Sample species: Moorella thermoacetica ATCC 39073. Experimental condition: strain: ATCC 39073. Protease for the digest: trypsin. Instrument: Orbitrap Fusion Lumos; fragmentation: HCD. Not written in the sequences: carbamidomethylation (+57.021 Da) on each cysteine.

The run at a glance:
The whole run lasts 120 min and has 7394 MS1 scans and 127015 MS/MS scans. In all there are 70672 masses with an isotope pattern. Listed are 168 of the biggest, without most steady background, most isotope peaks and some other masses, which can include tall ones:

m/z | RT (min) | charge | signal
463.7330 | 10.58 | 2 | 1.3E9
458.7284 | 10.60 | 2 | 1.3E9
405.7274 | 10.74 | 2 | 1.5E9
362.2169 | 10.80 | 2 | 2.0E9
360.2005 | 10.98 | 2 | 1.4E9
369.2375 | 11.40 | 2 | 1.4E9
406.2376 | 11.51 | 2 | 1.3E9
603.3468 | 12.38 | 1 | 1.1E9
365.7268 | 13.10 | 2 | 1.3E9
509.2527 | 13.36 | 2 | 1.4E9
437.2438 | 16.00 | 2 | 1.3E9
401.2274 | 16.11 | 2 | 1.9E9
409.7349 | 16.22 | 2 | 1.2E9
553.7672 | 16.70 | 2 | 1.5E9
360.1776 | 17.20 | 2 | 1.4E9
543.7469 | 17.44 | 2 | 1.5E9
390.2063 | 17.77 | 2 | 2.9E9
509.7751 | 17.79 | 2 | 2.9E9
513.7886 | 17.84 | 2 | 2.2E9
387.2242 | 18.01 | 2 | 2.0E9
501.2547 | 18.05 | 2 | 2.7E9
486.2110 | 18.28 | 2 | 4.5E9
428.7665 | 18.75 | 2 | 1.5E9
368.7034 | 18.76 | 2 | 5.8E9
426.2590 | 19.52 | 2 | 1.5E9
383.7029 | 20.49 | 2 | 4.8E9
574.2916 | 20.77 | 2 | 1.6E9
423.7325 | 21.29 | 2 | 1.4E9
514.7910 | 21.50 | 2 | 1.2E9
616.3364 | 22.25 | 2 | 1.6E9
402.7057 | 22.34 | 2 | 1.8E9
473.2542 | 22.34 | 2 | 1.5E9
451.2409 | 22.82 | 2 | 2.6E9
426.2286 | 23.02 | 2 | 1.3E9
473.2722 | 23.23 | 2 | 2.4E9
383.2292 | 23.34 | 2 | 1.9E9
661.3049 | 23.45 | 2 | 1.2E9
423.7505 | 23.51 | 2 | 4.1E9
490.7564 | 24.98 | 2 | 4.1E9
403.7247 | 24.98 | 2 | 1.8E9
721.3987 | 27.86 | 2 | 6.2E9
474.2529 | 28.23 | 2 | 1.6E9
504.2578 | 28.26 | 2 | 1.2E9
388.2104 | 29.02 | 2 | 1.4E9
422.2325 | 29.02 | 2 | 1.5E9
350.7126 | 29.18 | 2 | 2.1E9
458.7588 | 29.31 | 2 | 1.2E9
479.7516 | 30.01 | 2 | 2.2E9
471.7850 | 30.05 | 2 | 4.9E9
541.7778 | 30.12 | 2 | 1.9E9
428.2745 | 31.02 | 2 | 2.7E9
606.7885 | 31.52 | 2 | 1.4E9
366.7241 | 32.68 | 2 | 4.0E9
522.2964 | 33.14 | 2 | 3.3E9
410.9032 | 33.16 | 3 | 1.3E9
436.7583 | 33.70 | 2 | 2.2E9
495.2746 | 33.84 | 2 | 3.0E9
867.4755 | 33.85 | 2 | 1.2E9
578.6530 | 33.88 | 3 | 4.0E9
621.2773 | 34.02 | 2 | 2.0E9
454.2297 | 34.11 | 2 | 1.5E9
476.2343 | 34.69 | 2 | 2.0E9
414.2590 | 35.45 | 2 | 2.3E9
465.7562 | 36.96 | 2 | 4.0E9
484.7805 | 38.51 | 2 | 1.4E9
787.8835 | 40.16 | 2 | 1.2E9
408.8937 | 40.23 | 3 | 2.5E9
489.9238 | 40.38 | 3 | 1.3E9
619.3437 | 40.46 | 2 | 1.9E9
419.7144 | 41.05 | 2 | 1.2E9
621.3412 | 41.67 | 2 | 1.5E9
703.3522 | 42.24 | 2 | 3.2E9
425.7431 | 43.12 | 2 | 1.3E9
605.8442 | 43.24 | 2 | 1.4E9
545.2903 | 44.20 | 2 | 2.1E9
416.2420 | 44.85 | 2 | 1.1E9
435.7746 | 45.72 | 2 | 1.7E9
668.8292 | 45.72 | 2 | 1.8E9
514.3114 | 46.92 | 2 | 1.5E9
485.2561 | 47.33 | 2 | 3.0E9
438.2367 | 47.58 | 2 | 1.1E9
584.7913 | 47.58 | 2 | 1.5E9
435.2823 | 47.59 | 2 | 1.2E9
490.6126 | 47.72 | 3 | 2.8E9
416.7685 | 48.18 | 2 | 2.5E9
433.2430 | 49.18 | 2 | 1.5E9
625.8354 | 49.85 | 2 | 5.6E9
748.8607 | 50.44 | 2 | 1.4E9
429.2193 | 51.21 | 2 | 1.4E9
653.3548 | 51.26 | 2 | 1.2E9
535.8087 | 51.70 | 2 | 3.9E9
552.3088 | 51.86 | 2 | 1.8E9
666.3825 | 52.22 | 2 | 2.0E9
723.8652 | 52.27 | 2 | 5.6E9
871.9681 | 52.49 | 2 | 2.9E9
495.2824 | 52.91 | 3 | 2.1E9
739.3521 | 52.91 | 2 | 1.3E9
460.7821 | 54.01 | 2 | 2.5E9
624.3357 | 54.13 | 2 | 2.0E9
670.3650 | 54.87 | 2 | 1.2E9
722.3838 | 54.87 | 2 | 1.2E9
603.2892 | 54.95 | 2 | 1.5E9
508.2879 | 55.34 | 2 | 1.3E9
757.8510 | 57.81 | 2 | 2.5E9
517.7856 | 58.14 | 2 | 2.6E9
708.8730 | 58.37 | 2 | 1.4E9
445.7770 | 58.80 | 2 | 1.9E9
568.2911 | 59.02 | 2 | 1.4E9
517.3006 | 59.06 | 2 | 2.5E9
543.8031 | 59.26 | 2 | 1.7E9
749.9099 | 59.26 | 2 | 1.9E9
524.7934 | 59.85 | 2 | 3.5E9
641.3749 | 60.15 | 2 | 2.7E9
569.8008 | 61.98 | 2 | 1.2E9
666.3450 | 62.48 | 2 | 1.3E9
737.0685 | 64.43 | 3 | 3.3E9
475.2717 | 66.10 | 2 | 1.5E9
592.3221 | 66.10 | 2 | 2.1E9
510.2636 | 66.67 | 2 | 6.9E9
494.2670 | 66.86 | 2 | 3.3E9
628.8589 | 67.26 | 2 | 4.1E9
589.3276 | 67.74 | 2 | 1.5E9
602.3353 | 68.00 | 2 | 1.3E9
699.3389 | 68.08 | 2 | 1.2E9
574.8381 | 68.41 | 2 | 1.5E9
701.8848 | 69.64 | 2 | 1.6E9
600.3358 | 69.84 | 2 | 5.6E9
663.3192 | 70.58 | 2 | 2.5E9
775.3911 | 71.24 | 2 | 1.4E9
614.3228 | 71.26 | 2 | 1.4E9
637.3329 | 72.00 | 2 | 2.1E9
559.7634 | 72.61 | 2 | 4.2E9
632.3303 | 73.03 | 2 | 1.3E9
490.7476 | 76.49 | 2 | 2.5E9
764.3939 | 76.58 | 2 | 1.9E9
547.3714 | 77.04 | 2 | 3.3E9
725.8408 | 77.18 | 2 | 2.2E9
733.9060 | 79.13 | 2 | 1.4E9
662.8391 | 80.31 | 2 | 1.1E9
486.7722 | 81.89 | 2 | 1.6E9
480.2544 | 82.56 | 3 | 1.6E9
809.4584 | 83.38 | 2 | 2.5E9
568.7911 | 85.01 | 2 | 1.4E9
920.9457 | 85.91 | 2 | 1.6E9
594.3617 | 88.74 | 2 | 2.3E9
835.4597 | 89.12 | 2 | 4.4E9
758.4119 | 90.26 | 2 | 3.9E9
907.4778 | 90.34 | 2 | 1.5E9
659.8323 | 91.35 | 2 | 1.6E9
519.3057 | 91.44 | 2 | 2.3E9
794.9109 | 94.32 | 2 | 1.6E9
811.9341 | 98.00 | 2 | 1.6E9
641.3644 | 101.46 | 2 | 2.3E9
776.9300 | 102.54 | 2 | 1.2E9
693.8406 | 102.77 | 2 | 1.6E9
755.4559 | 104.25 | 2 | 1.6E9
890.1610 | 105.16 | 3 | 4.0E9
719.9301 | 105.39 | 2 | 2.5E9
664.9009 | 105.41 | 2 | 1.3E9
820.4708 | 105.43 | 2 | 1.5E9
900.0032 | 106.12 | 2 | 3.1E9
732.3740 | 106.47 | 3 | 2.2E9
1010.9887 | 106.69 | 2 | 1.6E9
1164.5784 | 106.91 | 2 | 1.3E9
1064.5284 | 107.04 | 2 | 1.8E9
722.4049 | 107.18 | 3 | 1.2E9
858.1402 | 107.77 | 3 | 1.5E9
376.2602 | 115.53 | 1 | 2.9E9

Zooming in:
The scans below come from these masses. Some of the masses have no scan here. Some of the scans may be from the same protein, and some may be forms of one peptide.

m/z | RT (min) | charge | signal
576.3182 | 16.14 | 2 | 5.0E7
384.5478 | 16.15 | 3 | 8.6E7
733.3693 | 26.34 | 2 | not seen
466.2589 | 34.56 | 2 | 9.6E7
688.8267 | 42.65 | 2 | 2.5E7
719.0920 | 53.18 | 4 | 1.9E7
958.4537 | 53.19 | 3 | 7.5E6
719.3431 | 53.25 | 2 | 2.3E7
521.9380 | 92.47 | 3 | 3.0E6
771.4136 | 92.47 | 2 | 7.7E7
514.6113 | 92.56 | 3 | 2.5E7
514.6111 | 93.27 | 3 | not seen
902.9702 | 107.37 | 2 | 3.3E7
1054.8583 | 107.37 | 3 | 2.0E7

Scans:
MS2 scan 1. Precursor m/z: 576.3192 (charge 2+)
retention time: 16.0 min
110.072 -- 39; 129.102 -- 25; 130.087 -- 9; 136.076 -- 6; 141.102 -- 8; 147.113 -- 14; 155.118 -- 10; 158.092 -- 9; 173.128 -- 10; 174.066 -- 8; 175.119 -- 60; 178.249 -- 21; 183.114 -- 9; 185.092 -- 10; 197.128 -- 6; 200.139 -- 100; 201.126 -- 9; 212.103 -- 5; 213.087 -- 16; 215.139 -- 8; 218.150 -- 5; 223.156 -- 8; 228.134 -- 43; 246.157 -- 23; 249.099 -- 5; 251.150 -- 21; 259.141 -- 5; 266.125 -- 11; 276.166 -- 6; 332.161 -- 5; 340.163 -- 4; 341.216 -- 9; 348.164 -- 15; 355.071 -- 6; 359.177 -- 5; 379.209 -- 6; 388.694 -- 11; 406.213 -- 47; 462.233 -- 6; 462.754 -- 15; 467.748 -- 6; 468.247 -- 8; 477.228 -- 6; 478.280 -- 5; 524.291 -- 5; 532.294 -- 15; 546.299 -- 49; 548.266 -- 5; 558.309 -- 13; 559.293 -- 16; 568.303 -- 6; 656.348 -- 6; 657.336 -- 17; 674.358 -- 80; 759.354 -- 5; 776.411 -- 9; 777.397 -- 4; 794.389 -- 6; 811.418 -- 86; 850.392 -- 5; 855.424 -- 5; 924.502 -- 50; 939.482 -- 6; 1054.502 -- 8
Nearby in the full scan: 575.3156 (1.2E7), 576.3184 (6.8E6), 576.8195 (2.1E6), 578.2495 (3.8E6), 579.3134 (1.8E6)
Leading candidate: NILHQGNVTR
Probability: 0.99
Source protein: DUF4342 domain-containing protein (Moth_0602, Q2RKV7)
Fragment assignments: 110.072 -> imm. H, 158.092 -> y1-NH3, 173.128 -> int. VT-CO, 175.119 -> y1, 183.114 -> int. VT-H2O, 200.139 -> a2, 201.126 -> int. VT, 223.156 -> int. LH-CO, 228.134 -> b2, 251.150 -> int. LH, 259.141 -> y2-NH3, 266.125 -> int. HQ, 276.166 -> y2, 341.216 -> b3, 379.209 -> int. LHQ, 406.213 -> y7²⁺, 462.754 -> y8²⁺, 478.280 -> b4, 546.299 -> y5, 656.348 -> y6-H2O, 657.336 -> y6-NH3, 674.358 -> y6, 777.397 -> b7, 794.389 -> y7-NH3, 811.418 -> y7, 924.502 -> y8

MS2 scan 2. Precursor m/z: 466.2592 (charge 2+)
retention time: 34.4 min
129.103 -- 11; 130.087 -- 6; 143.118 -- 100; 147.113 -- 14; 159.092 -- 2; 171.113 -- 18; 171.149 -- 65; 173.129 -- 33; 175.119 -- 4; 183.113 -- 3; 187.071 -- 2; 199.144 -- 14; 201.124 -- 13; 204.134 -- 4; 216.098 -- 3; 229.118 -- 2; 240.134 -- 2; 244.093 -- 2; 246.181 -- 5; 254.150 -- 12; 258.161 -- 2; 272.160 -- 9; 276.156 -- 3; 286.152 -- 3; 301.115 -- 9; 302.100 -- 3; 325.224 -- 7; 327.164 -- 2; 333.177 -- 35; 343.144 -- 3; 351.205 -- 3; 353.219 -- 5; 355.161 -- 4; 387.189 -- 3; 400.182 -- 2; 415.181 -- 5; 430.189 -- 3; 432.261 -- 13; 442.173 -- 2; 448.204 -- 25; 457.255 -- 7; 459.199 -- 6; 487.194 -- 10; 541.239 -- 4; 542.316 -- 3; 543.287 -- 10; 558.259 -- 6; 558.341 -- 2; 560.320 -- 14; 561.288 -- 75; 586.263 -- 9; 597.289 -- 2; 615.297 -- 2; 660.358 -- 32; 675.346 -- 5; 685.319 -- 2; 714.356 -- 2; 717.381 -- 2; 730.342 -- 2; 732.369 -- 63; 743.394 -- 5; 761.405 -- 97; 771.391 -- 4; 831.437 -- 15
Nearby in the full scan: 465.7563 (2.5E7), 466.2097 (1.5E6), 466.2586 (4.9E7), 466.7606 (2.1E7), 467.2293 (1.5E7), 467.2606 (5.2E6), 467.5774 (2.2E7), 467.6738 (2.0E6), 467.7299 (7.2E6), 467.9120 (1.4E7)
Leading candidate: GITVLDGEK
Probability: 0.99
Source protein: ACT domain protein (Moth_0514, Q2RL45)
Fragment assignments: 129.103 -> y1-H2O, 130.087 -> y1-NH3, 143.118 -> a2, 147.113 -> y1, 171.113 -> b2, 173.129 -> int. TV-CO, 183.113 -> int. TV-H2O, 187.071 -> int. GE, 201.124 -> int. TV, 229.118 -> int. LD, 254.150 -> b3-H2O, 272.160 -> b3, 276.156 -> y2, 302.100 -> int. DGE, 333.177 -> y3, 353.219 -> b4-H2O, 415.181 -> int. LDGE, 448.204 -> y4, 457.255 -> prec-H2O²⁺, 561.288 -> y5, 660.358 -> y6, 743.394 -> y7-H2O, 761.405 -> y7
Looks chimeric with: VVGDQWVK, charge 2, m/z 465.76; its peaks: 199.144 -> b2, 246.181 -> y2, 432.261 -> y3, 560.320 -> y4, 675.346 -> y5, 732.369 -> y6, 831.437 -> y7

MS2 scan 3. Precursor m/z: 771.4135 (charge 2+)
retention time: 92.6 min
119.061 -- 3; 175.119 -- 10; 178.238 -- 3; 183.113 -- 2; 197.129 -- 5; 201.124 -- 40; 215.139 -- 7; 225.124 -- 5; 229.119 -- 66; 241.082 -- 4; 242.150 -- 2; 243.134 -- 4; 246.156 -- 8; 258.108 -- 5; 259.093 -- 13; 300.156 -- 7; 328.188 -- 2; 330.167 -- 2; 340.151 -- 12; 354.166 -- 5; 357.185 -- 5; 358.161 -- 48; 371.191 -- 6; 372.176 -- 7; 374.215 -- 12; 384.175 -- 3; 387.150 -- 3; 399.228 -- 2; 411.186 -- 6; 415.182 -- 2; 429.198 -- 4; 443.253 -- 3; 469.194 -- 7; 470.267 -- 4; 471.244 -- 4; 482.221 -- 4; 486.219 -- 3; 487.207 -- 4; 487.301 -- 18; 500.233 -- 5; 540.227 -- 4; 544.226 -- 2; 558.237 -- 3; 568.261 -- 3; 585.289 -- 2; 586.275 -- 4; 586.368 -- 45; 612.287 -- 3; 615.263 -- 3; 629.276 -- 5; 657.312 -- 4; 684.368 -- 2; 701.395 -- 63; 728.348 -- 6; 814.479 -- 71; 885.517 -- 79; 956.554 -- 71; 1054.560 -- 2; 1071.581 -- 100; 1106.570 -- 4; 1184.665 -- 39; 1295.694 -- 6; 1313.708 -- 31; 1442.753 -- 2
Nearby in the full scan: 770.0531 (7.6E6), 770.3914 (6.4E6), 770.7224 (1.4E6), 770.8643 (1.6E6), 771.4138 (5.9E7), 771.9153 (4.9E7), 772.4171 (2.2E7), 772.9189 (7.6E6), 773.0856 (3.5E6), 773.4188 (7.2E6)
Leading candidate: VEELDAAIDVLQAR
Probability: 0.99
Source protein: ACT domain protein (Moth_0514, Q2RL45)
Fragment assignments: 175.119 -> y1, 201.124 -> a2, 215.139 -> int. EL-CO, 225.124 -> int. EL-H2O, 229.119 -> b2, 241.082 -> int. EE-H2O, 242.150 -> int. LQ, 243.134 -> int. EL, 246.156 -> y2, 258.108 -> int. DAA, 259.093 -> int. EE, 300.156 -> int. LDA, 328.188 -> int. IDV, 330.167 -> a3, 340.151 -> b3-H2O, 354.166 -> int. EEL-H2O, 357.185 -> y3-NH3, 358.161 -> b3, 371.191 -> int. LDAA, 372.176 -> int. EEL, 374.215 -> y3, 399.228 -> y7-NH3²⁺, 429.198 -> int. ELDA, 443.253 -> a4, 471.244 -> b4, 487.207 -> int. EELD, 487.301 -> y4, 568.261 -> b5-H2O, 586.275 -> b5, 586.368 -> y5, 657.312 -> b6, 684.368 -> y6-NH3, 701.395 -> y6, 728.348 -> b7, 814.479 -> y7, 885.517 -> y8, 956.554 -> y9, 1054.560 -> y10-NH3, 1071.581 -> y10, 1184.665 -> y11, 1295.694 -> y12-H2O, 1313.708 -> y12, 1442.753 -> y13

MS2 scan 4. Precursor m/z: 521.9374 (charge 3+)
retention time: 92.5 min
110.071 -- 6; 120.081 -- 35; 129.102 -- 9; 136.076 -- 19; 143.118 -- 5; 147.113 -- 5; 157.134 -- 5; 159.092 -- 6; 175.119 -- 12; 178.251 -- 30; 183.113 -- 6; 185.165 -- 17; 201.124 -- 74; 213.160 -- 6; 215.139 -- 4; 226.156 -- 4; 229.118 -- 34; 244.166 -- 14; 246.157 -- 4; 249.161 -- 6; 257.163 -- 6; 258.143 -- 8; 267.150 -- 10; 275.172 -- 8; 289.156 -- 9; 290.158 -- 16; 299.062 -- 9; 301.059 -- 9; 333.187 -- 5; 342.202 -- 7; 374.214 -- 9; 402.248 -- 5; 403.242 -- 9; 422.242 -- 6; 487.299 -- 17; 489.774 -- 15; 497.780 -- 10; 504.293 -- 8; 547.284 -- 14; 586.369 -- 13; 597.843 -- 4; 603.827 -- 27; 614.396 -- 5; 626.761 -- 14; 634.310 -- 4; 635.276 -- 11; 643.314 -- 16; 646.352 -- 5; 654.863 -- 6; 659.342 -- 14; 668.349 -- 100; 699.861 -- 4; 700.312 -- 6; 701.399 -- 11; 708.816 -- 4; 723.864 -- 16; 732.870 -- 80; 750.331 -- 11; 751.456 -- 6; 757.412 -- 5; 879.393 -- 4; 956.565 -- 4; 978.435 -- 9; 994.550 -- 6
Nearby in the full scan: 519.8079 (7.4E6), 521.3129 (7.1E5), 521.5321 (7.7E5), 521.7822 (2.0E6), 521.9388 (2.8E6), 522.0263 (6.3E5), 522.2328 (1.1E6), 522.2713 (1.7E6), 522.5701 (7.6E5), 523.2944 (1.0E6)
Against scan 3, the neutral mass is about 21.98 Da heavier. Shared peaks include that scan's b2, y1, y2, y3, y4, y5, y6 and y9. Shifted by that mass: that scan's b7 to 750.331.
Leading candidate: VEELDAAIDVLQAR and a sodium ion in place of a proton (+21.982 Da), position not fixed by the fragments
Probability: 0.90
Source protein: ACT domain protein (Moth_0514, Q2RL45)
Fragment assignments: 175.119 -> y1, 185.165 -> int. VL-CO, 201.124 -> a2, 213.160 -> int. VL, 229.118 -> b2, 246.157 -> y2, 374.214 -> y3, 487.299 -> y4, 547.284 -> y10²⁺, 586.369 -> y5, 603.827 -> y11²⁺, 659.342 -> y12-H2O²⁺, 668.349 -> y12²⁺, 701.399 -> y6, 723.864 -> y13-H2O²⁺, 732.870 -> y13²⁺, 750.331 -> b7, 956.565 -> y9, 978.435 -> b9

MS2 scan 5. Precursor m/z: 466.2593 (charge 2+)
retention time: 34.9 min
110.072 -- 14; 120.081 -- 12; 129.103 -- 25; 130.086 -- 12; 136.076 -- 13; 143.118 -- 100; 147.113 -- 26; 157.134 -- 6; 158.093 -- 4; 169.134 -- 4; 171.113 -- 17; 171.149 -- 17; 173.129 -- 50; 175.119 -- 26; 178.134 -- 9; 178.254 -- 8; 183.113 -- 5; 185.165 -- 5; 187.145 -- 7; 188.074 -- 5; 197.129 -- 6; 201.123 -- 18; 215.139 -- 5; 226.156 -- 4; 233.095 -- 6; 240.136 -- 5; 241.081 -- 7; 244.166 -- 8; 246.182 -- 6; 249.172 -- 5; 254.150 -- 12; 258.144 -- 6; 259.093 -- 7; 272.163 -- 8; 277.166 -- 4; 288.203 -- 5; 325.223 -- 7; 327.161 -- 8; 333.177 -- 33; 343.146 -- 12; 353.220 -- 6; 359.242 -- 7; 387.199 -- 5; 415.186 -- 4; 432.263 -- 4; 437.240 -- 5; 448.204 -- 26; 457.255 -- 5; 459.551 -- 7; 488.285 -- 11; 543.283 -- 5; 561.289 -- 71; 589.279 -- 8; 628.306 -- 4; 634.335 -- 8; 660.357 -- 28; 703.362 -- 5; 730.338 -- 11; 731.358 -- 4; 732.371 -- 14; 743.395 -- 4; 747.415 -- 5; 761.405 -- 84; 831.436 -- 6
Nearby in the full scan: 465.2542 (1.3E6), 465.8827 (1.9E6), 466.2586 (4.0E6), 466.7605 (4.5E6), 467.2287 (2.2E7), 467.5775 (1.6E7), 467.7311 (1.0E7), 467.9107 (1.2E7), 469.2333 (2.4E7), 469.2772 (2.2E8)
The same precursor as scan 2 and at about the same time. The peaks in common include scan 2's b2, b3, y1, y3, y4, y5, y6 and y7.
Leading candidate: GITVLDGEK
Probability: 0.99
Source protein: ACT domain protein (Moth_0514, Q2RL45)
Fragment assignments: 129.103 -> y1-H2O, 130.086 -> y1-NH3, 143.118 -> a2, 147.113 -> y1, 171.113 -> b2, 173.129 -> int. TV-CO, 183.113 -> int. TV-H2O, 187.145 -> int. IT-CO, 197.129 -> int. IT-H2O, 201.123 -> int. TV, 215.139 -> int. IT, 244.166 -> a3, 254.150 -> b3-H2O, 258.144 -> y2-H2O, 272.163 -> b3, 333.177 -> y3, 353.220 -> b4-H2O, 415.186 -> int. LDGE, 448.204 -> y4, 457.255 -> prec-H2O²⁺, 543.283 -> y5-H2O, 561.289 -> y5, 660.357 -> y6, 743.395 -> y7-H2O, 761.405 -> y7

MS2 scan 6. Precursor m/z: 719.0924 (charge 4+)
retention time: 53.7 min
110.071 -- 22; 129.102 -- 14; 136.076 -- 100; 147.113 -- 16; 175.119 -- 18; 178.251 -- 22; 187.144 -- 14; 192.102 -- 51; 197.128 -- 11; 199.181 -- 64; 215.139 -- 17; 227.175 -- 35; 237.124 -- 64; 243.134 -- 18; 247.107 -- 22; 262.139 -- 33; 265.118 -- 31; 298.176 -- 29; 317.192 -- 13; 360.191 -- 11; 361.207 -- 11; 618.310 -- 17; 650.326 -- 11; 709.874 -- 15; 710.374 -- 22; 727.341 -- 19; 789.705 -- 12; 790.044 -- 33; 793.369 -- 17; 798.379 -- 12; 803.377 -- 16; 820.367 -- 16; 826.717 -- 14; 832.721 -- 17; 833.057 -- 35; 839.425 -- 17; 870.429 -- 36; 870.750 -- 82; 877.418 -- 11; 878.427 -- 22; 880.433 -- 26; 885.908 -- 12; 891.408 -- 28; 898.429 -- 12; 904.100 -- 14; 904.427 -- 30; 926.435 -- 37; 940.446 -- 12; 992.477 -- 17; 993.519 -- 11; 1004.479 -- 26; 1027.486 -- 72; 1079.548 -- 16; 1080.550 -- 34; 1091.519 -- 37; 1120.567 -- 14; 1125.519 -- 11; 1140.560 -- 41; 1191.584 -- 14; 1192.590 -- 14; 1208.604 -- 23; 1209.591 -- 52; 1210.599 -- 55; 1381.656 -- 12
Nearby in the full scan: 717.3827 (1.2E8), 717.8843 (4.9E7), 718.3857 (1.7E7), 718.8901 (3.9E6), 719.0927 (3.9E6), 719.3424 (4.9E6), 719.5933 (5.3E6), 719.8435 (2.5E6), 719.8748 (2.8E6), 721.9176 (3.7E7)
Leading candidate: YTLEVERPDGQVEEHSLASDEQVDK
Probability: 0.99
Source protein: DUF4342 domain-containing protein (Moth_0602, Q2RKV7)
Fragment assignments: 110.071 -> imm. H, 129.102 -> y1-H2O, 136.076 -> imm. Y, 147.113 -> y1, 237.124 -> a2, 247.107 -> b2-H2O, 262.139 -> y2, 265.118 -> b2, 360.191 -> b3-H2O, 361.207 -> y3, 618.310 -> y5, 789.705 -> y21³⁺, 790.044 -> y21³⁺ isotope, 793.369 -> y14²⁺, 820.367 -> y7, 832.721 -> y22³⁺, 833.057 -> y22³⁺ isotope, 885.908 -> y16²⁺, 891.408 -> y8, 904.100 -> y24³⁺, 904.427 -> y24³⁺ isotope, 926.435 -> b16-H2O²⁺, 1004.479 -> y9, 1027.486 -> b18²⁺, 1091.519 -> y10, 1125.519 -> y20-H2O²⁺

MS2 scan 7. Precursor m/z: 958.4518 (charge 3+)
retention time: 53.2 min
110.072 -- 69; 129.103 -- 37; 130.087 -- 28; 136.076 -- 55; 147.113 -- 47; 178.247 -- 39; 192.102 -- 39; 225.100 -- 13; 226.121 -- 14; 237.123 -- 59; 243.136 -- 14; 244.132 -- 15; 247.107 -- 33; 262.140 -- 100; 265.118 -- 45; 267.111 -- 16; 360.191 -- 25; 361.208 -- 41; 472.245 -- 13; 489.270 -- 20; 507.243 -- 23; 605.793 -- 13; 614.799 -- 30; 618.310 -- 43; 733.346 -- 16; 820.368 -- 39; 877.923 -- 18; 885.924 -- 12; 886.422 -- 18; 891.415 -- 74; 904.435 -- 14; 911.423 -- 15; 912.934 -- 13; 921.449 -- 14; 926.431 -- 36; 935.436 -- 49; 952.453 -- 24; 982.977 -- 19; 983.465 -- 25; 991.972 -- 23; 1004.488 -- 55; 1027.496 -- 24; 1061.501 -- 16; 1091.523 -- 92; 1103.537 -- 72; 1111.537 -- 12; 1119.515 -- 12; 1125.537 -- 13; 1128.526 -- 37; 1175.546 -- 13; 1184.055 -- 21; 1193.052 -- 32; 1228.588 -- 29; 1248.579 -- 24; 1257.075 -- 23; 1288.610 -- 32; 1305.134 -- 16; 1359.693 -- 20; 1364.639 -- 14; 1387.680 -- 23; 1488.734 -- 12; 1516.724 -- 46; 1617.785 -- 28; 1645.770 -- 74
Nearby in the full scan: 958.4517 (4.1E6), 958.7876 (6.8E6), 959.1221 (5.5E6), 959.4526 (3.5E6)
The same neutral mass as scan 6, in a different charge state. Recurring here: scan 6's y1, y2, y3, y5, y7, y8, y9 and y10.
Leading candidate: YTLEVERPDGQVEEHSLASDEQVDK
Probability: 0.99
Source protein: DUF4342 domain-containing protein (Moth_0602, Q2RKV7)
Fragment assignments: 110.072 -> imm. H, 129.103 -> y1-H2O, 130.087 -> y1-NH3, 136.076 -> imm. Y, 147.113 -> y1, 225.100 -> int. HS, 237.123 -> a2, 243.136 -> int. LE, 244.132 -> y2-H2O, 247.107 -> b2-H2O, 262.140 -> y2, 265.118 -> b2, 267.111 -> int. EH, 360.191 -> b3-H2O, 361.208 -> y3, 472.245 -> y4-NH3, 489.270 -> y4, 507.243 -> b4, 605.793 -> y11-H2O²⁺, 614.799 -> y11²⁺, 618.310 -> y5, 733.346 -> y6, 820.368 -> y7, 891.415 -> y8, 926.431 -> b16-H2O²⁺, 935.436 -> b16²⁺, 952.453 -> prec-H2O³⁺, 982.977 -> b17-H2O²⁺, 983.465 -> b17-NH3²⁺, 991.972 -> b17²⁺, 1004.488 -> y9, 1027.496 -> b18²⁺, 1061.501 -> y19-NH3²⁺, 1091.523 -> y10, 1103.537 -> b9, 1119.515 -> b20-H2O²⁺, 1128.526 -> b20²⁺, 1175.546 -> y21-NH3²⁺, 1184.055 -> y21²⁺, 1193.052 -> b21²⁺, 1228.588 -> y11, 1248.579 -> y22²⁺, 1257.075 -> b22²⁺, 1288.610 -> b11, 1305.134 -> y23²⁺, 1359.693 -> a12, 1387.680 -> b12, 1488.734 -> a13, 1516.724 -> b13, 1617.785 -> a14, 1645.770 -> b14

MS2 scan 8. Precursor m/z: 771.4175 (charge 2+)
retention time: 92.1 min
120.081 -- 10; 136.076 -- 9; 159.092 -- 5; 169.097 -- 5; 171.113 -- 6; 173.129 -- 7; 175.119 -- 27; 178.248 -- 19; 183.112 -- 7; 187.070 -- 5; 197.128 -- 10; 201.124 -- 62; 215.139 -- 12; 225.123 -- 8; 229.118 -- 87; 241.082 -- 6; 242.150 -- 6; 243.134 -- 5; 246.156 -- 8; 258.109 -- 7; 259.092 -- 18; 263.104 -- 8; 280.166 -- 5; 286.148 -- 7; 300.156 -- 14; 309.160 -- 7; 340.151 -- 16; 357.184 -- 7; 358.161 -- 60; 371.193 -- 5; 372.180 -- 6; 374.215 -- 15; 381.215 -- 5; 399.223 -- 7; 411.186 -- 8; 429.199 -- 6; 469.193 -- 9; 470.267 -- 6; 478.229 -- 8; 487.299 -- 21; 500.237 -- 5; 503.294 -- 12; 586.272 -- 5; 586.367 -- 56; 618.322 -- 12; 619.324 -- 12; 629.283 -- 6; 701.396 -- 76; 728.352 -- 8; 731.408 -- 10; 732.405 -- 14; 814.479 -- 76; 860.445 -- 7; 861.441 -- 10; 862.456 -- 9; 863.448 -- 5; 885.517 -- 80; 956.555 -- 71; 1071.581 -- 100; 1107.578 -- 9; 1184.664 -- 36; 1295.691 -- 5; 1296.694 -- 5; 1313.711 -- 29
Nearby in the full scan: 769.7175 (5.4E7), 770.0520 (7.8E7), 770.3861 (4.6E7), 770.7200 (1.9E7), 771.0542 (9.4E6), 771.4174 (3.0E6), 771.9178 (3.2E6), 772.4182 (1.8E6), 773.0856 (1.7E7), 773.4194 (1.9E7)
The same precursor as scan 3. The peaks in common include scan 3's y5, y6, y7, y8, y9, y10, y11 and y12.
Leading candidate: VEELDAAIDVLQAR
Probability: 0.90
Source protein: ACT domain protein (Moth_0514, Q2RL45)
Fragment assignments: 175.119 -> y1, 187.070 -> int. DA, 201.124 -> a2, 215.139 -> int. EL-CO, 225.123 -> int. EL-H2O, 229.118 -> b2, 241.082 -> int. EE-H2O, 242.150 -> int. LQ, 243.134 -> int. EL, 246.156 -> y2, 258.109 -> int. DAA, 259.092 -> int. EE, 300.156 -> int. LDA, 340.151 -> b3-H2O, 357.184 -> y3-NH3, 358.161 -> b3, 371.193 -> int. LDAA, 374.215 -> y3, 399.223 -> int. AIDV, 429.199 -> int. ELDA, 487.299 -> y4, 586.272 -> b5, 586.367 -> y5, 701.396 -> y6, 728.352 -> b7, 814.479 -> y7, 885.517 -> y8, 956.555 -> y9, 1071.581 -> y10, 1184.664 -> y11, 1295.691 -> y12-H2O, 1296.694 -> y12-H2O isotope, 1313.711 -> y12

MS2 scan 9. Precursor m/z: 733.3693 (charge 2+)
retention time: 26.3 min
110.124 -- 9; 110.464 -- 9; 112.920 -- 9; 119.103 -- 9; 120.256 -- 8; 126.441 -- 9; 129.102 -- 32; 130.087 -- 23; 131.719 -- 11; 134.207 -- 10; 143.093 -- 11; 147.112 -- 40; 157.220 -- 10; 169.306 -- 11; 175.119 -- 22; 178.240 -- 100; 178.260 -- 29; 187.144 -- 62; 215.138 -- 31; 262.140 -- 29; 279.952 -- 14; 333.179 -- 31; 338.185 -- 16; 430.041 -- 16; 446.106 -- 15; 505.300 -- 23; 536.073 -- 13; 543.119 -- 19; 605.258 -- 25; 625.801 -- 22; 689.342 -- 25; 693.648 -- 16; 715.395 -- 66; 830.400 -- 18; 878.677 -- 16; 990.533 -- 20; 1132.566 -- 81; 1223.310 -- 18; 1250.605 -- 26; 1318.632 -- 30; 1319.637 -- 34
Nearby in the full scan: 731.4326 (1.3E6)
Leading candidate: not identified

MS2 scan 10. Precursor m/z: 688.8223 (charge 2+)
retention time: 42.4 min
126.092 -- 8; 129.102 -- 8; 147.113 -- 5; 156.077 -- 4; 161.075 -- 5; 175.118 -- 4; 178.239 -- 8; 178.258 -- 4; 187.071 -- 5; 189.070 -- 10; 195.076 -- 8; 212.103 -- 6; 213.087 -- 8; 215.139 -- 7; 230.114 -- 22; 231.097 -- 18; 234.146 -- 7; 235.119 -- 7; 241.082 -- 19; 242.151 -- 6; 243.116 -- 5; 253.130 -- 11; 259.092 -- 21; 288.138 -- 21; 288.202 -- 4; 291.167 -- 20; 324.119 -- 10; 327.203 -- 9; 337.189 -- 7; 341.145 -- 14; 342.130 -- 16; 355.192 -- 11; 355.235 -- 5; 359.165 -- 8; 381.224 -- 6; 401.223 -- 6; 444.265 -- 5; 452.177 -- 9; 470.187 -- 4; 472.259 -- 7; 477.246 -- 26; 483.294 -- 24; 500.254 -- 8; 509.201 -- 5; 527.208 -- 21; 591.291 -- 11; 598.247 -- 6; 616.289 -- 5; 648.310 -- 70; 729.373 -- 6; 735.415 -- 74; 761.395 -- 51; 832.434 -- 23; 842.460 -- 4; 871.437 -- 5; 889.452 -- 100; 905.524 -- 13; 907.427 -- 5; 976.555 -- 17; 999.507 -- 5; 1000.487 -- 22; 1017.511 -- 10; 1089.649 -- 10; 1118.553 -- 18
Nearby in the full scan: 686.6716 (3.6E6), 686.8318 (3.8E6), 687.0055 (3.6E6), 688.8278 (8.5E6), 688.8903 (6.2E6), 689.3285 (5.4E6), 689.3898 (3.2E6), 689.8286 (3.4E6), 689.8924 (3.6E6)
Leading candidate: EETQGALGNWGSK
Probability: 0.90
Source protein: DUF4342 domain-containing protein (Moth_0602, Q2RKV7)
Fragment assignments: 129.102 -> y1-H2O, 147.113 -> y1, 212.103 -> int. TQ-H2O, 230.114 -> int. TQ, 231.097 -> a2, 234.146 -> y2, 241.082 -> b2-H2O, 242.151 -> int. GAL, 259.092 -> b2, 291.167 -> y3, 342.130 -> b3-H2O, 470.187 -> b4-H2O, 477.246 -> y4, 500.254 -> y10-H2O²⁺, 527.208 -> b5-H2O, 591.291 -> y5, 598.247 -> b6-H2O, 648.310 -> y6, 761.395 -> y7, 832.434 -> y8, 871.437 -> y9-H2O, 889.452 -> y9, 999.507 -> y10-H2O, 1000.487 -> y10-NH3, 1017.511 -> y10, 1118.553 -> y11

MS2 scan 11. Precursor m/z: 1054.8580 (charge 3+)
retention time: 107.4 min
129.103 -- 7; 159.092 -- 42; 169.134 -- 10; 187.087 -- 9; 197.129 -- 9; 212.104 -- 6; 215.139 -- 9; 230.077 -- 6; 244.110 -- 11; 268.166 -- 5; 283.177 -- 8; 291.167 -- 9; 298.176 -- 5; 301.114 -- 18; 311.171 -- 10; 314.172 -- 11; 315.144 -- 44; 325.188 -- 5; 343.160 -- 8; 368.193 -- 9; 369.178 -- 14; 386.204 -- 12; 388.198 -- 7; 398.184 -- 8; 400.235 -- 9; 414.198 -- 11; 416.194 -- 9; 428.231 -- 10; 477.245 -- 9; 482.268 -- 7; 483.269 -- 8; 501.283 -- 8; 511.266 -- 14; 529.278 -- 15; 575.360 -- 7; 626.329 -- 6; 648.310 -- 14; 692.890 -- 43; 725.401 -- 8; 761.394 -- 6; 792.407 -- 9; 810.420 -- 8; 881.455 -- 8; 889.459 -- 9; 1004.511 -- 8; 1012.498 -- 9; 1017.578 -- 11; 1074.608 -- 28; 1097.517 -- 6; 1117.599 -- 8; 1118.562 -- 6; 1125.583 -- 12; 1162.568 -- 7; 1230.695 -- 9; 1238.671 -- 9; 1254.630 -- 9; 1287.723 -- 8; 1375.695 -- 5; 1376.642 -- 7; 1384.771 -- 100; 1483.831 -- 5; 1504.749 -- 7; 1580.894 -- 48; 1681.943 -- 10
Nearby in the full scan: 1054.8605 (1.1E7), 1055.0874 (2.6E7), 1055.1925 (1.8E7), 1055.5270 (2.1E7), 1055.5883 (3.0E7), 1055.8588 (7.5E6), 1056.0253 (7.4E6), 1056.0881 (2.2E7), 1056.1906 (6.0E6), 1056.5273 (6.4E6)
Relative to scan 10, this peptide measures about 1785.92 Da heavier. Shared peaks include scan 10's y3, y4, y6, y7, y9 and y11.
Leading candidate: AGGDLLEALIQYEEGVKEETQGALGNWGSK
Probability: 0.90
Source protein: DUF4342 domain-containing protein (Moth_0602, Q2RKV7)
Fragment assignments: 129.103 -> y1-H2O, 159.092 -> imm. W, 291.167 -> y3, 301.114 -> b4, 386.204 -> a5, 414.198 -> b5, 477.245 -> y4, 648.310 -> y6, 761.394 -> y7, 889.459 -> y9, 1118.562 -> y11, 1376.642 -> y13, 1504.749 -> y14
Looks chimeric with: AGWITPVPGGVGPMTIAMLLK, charge 2, m/z 1055.09; its peaks: 315.144 -> b3, 428.231 -> b4, 529.278 -> b5, 575.360 -> y5, 626.329 -> b6, 725.401 -> b7, 1017.578 -> y9, 1074.608 -> y10, 1230.695 -> y12, 1287.723 -> y13, 1384.771 -> y14, 1483.831 -> y15, 1580.894 -> y16, 1681.943 -> y17

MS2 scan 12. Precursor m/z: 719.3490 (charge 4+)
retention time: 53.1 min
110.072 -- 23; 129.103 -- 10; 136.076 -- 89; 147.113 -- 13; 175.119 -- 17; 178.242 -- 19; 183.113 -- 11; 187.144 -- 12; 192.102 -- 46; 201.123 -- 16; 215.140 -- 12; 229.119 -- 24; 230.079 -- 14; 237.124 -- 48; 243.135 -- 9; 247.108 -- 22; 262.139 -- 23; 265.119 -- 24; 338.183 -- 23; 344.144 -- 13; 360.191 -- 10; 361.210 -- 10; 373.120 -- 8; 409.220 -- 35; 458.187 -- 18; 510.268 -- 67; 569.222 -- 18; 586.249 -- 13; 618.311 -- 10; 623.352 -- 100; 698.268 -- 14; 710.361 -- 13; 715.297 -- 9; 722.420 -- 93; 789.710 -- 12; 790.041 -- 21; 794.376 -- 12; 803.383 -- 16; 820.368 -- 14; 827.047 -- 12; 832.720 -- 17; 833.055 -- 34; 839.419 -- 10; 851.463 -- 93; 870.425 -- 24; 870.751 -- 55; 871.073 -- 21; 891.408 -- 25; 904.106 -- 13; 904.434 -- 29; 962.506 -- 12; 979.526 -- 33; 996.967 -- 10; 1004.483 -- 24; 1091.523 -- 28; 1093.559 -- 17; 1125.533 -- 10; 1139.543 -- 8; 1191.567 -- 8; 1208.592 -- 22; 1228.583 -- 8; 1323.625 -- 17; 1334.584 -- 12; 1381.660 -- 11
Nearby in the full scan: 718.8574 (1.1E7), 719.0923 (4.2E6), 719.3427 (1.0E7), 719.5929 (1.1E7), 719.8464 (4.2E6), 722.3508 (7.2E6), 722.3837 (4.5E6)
Leading candidate: YTLEVERPDGQVEEHSLASDEQVDK picked at isotope +1
Probability: 0.90
Source protein: DUF4342 domain-containing protein (Moth_0602, Q2RKV7)
Fragment assignments: 110.072 -> imm. H, 129.103 -> y1-H2O, 136.076 -> imm. Y, 147.113 -> y1, 237.124 -> a2, 247.108 -> b2-H2O, 262.139 -> y2, 265.119 -> b2, 338.183 -> int. HSL, 360.191 -> b3-H2O, 361.210 -> y3, 409.220 -> int. HSLA, 618.311 -> y5, 789.710 -> y21³⁺, 790.041 -> y21³⁺ isotope, 820.368 -> y7, 832.720 -> y22³⁺, 833.055 -> y22³⁺ isotope, 870.425 -> y23³⁺, 891.408 -> y8, 904.106 -> y24³⁺, 904.434 -> y24³⁺ isotope, 1004.483 -> y9, 1091.523 -> y10, 1125.533 -> y20-H2O²⁺, 1228.583 -> y11

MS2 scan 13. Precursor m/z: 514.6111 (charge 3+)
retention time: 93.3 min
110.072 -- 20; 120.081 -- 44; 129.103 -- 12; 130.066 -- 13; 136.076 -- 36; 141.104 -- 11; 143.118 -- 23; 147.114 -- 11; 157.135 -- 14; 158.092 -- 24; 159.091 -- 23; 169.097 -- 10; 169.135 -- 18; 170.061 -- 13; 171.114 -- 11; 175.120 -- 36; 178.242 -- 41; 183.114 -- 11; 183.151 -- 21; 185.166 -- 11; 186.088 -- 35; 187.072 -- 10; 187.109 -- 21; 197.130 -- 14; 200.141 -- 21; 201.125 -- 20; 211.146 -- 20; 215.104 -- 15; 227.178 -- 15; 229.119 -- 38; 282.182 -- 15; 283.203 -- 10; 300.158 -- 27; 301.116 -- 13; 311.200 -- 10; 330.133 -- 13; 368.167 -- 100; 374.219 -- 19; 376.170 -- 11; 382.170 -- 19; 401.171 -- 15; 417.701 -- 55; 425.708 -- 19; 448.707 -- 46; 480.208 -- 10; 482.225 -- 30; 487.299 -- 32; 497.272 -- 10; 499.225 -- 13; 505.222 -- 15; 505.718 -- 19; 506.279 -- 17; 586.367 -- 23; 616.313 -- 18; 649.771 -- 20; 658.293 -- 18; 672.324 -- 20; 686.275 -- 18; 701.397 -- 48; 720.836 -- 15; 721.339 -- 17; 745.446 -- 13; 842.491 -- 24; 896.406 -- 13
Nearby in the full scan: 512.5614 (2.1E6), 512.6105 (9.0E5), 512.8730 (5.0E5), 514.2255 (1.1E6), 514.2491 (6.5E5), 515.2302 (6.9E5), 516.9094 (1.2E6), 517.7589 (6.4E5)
Same neutral mass as scan 3, in a different charge state. Recurring here: that scan's b2, y1, y3, y4, y5 and y6.
Leading candidate: VEELDAAIDVLQAR
Probability: 0.90
Source protein: ACT domain protein (Moth_0514, Q2RL45)
Fragment assignments: 158.092 -> y1-NH3, 175.120 -> y1, 201.125 -> a2, 229.119 -> b2, 374.219 -> y3, 487.299 -> y4, 586.367 -> y5, 701.397 -> y6

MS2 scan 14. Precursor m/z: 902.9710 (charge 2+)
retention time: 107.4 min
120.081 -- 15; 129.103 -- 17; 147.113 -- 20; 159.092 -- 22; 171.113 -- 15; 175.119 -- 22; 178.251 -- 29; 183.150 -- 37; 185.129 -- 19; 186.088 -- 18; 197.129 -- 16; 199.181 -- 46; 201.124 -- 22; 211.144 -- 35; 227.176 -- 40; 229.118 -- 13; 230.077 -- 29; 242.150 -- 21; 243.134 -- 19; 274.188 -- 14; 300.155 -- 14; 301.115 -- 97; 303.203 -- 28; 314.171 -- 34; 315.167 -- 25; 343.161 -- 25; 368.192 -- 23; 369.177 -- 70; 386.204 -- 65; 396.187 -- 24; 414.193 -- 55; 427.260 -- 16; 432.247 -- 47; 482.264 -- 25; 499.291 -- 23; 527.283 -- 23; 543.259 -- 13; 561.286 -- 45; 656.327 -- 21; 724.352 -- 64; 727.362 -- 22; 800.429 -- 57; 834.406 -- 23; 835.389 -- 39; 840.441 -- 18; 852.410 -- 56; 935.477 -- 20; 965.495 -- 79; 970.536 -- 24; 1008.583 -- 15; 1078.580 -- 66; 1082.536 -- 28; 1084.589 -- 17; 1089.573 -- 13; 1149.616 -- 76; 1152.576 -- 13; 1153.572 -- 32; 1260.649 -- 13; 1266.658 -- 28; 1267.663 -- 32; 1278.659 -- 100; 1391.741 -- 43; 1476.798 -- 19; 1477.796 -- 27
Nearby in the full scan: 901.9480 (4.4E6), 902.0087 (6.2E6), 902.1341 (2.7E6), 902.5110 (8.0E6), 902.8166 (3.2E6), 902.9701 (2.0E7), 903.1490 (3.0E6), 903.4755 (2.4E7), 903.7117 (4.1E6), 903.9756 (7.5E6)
Leading candidate: AGGDLLEALIQYEEGVK
Probability: 0.99
Source protein: DUF4342 domain-containing protein (Moth_0602, Q2RKV7)
Fragment assignments: 129.103 -> y1-H2O, 147.113 -> y1, 185.129 -> int. AL, 186.088 -> b3, 199.181 -> int. LL-CO, 201.124 -> int. DL-CO, 227.176 -> int. LL, 229.118 -> int. DL, 230.077 -> int. GGD, 242.150 -> int. IQ, 243.134 -> int. LE, 301.115 -> b4, 303.203 -> y3, 314.171 -> int. LEA, 343.161 -> int. GGDL, 396.187 -> b5-H2O, 432.247 -> y4, 499.291 -> a6, 527.283 -> b6, 561.286 -> y5, 656.327 -> b7, 724.352 -> y6, 727.362 -> b8, 834.406 -> y7-H2O, 835.389 -> y7-NH3, 840.441 -> b9, 852.410 -> y7, 965.495 -> y8, 1078.580 -> y9, 1149.616 -> y10, 1260.649 -> y11-H2O, 1278.659 -> y11, 1391.741 -> y12

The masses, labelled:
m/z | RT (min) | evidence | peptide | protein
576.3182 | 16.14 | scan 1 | NILHQGNVTR | DUF4342 domain-containing protein (Q2RKV7)
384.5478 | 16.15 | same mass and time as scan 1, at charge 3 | NILHQGNVTR | DUF4342 domain-containing protein (Q2RKV7)
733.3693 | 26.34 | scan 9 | unassigned | -
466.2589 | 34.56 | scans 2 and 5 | GITVLDGEK | ACT domain protein (Q2RL45)
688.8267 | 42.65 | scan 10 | EETQGALGNWGSK | DUF4342 domain-containing protein (Q2RKV7)
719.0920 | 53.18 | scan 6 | YTLEVERPDGQVEEHSLASDEQVDK | DUF4342 domain-containing protein (Q2RKV7)
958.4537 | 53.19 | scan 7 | YTLEVERPDGQVEEHSLASDEQVDK | DUF4342 domain-containing protein (Q2RKV7)
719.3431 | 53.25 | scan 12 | YTLEVERPDGQVEEHSLASDEQVDK picked at isotope +1 | DUF4342 domain-containing protein (Q2RKV7)
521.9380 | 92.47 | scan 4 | VEELDAAIDVLQAR, carrying a sodium ion in place of a proton (+21.982 Da) at an undetermined site | ACT domain protein (Q2RL45)
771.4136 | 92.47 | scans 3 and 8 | VEELDAAIDVLQAR | ACT domain protein (Q2RL45)
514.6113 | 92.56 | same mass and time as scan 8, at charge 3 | VEELDAAIDVLQAR | ACT domain protein (Q2RL45)
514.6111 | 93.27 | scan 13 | VEELDAAIDVLQAR | ACT domain protein (Q2RL45)
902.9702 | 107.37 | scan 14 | AGGDLLEALIQYEEGVK | DUF4342 domain-containing protein (Q2RKV7)
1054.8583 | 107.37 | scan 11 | AGGDLLEALIQYEEGVKEETQGALGNWGSK | DUF4342 domain-containing protein (Q2RKV7)

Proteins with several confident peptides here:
- Scans 1, 6, 7, 10, 11, 12 and 14: 5 peptides of DUF4342 domain-containing protein (Moth_0602, Q2RKV7). These scans cover residues 28-57, 64-73 and 120-144 of its 144 residues.
- Scans 2, 3, 4, 5, 8 and 13: 2 peptides of ACT domain protein (Moth_0514, Q2RL45). These scans cover residues 117-139 of its 143 residues.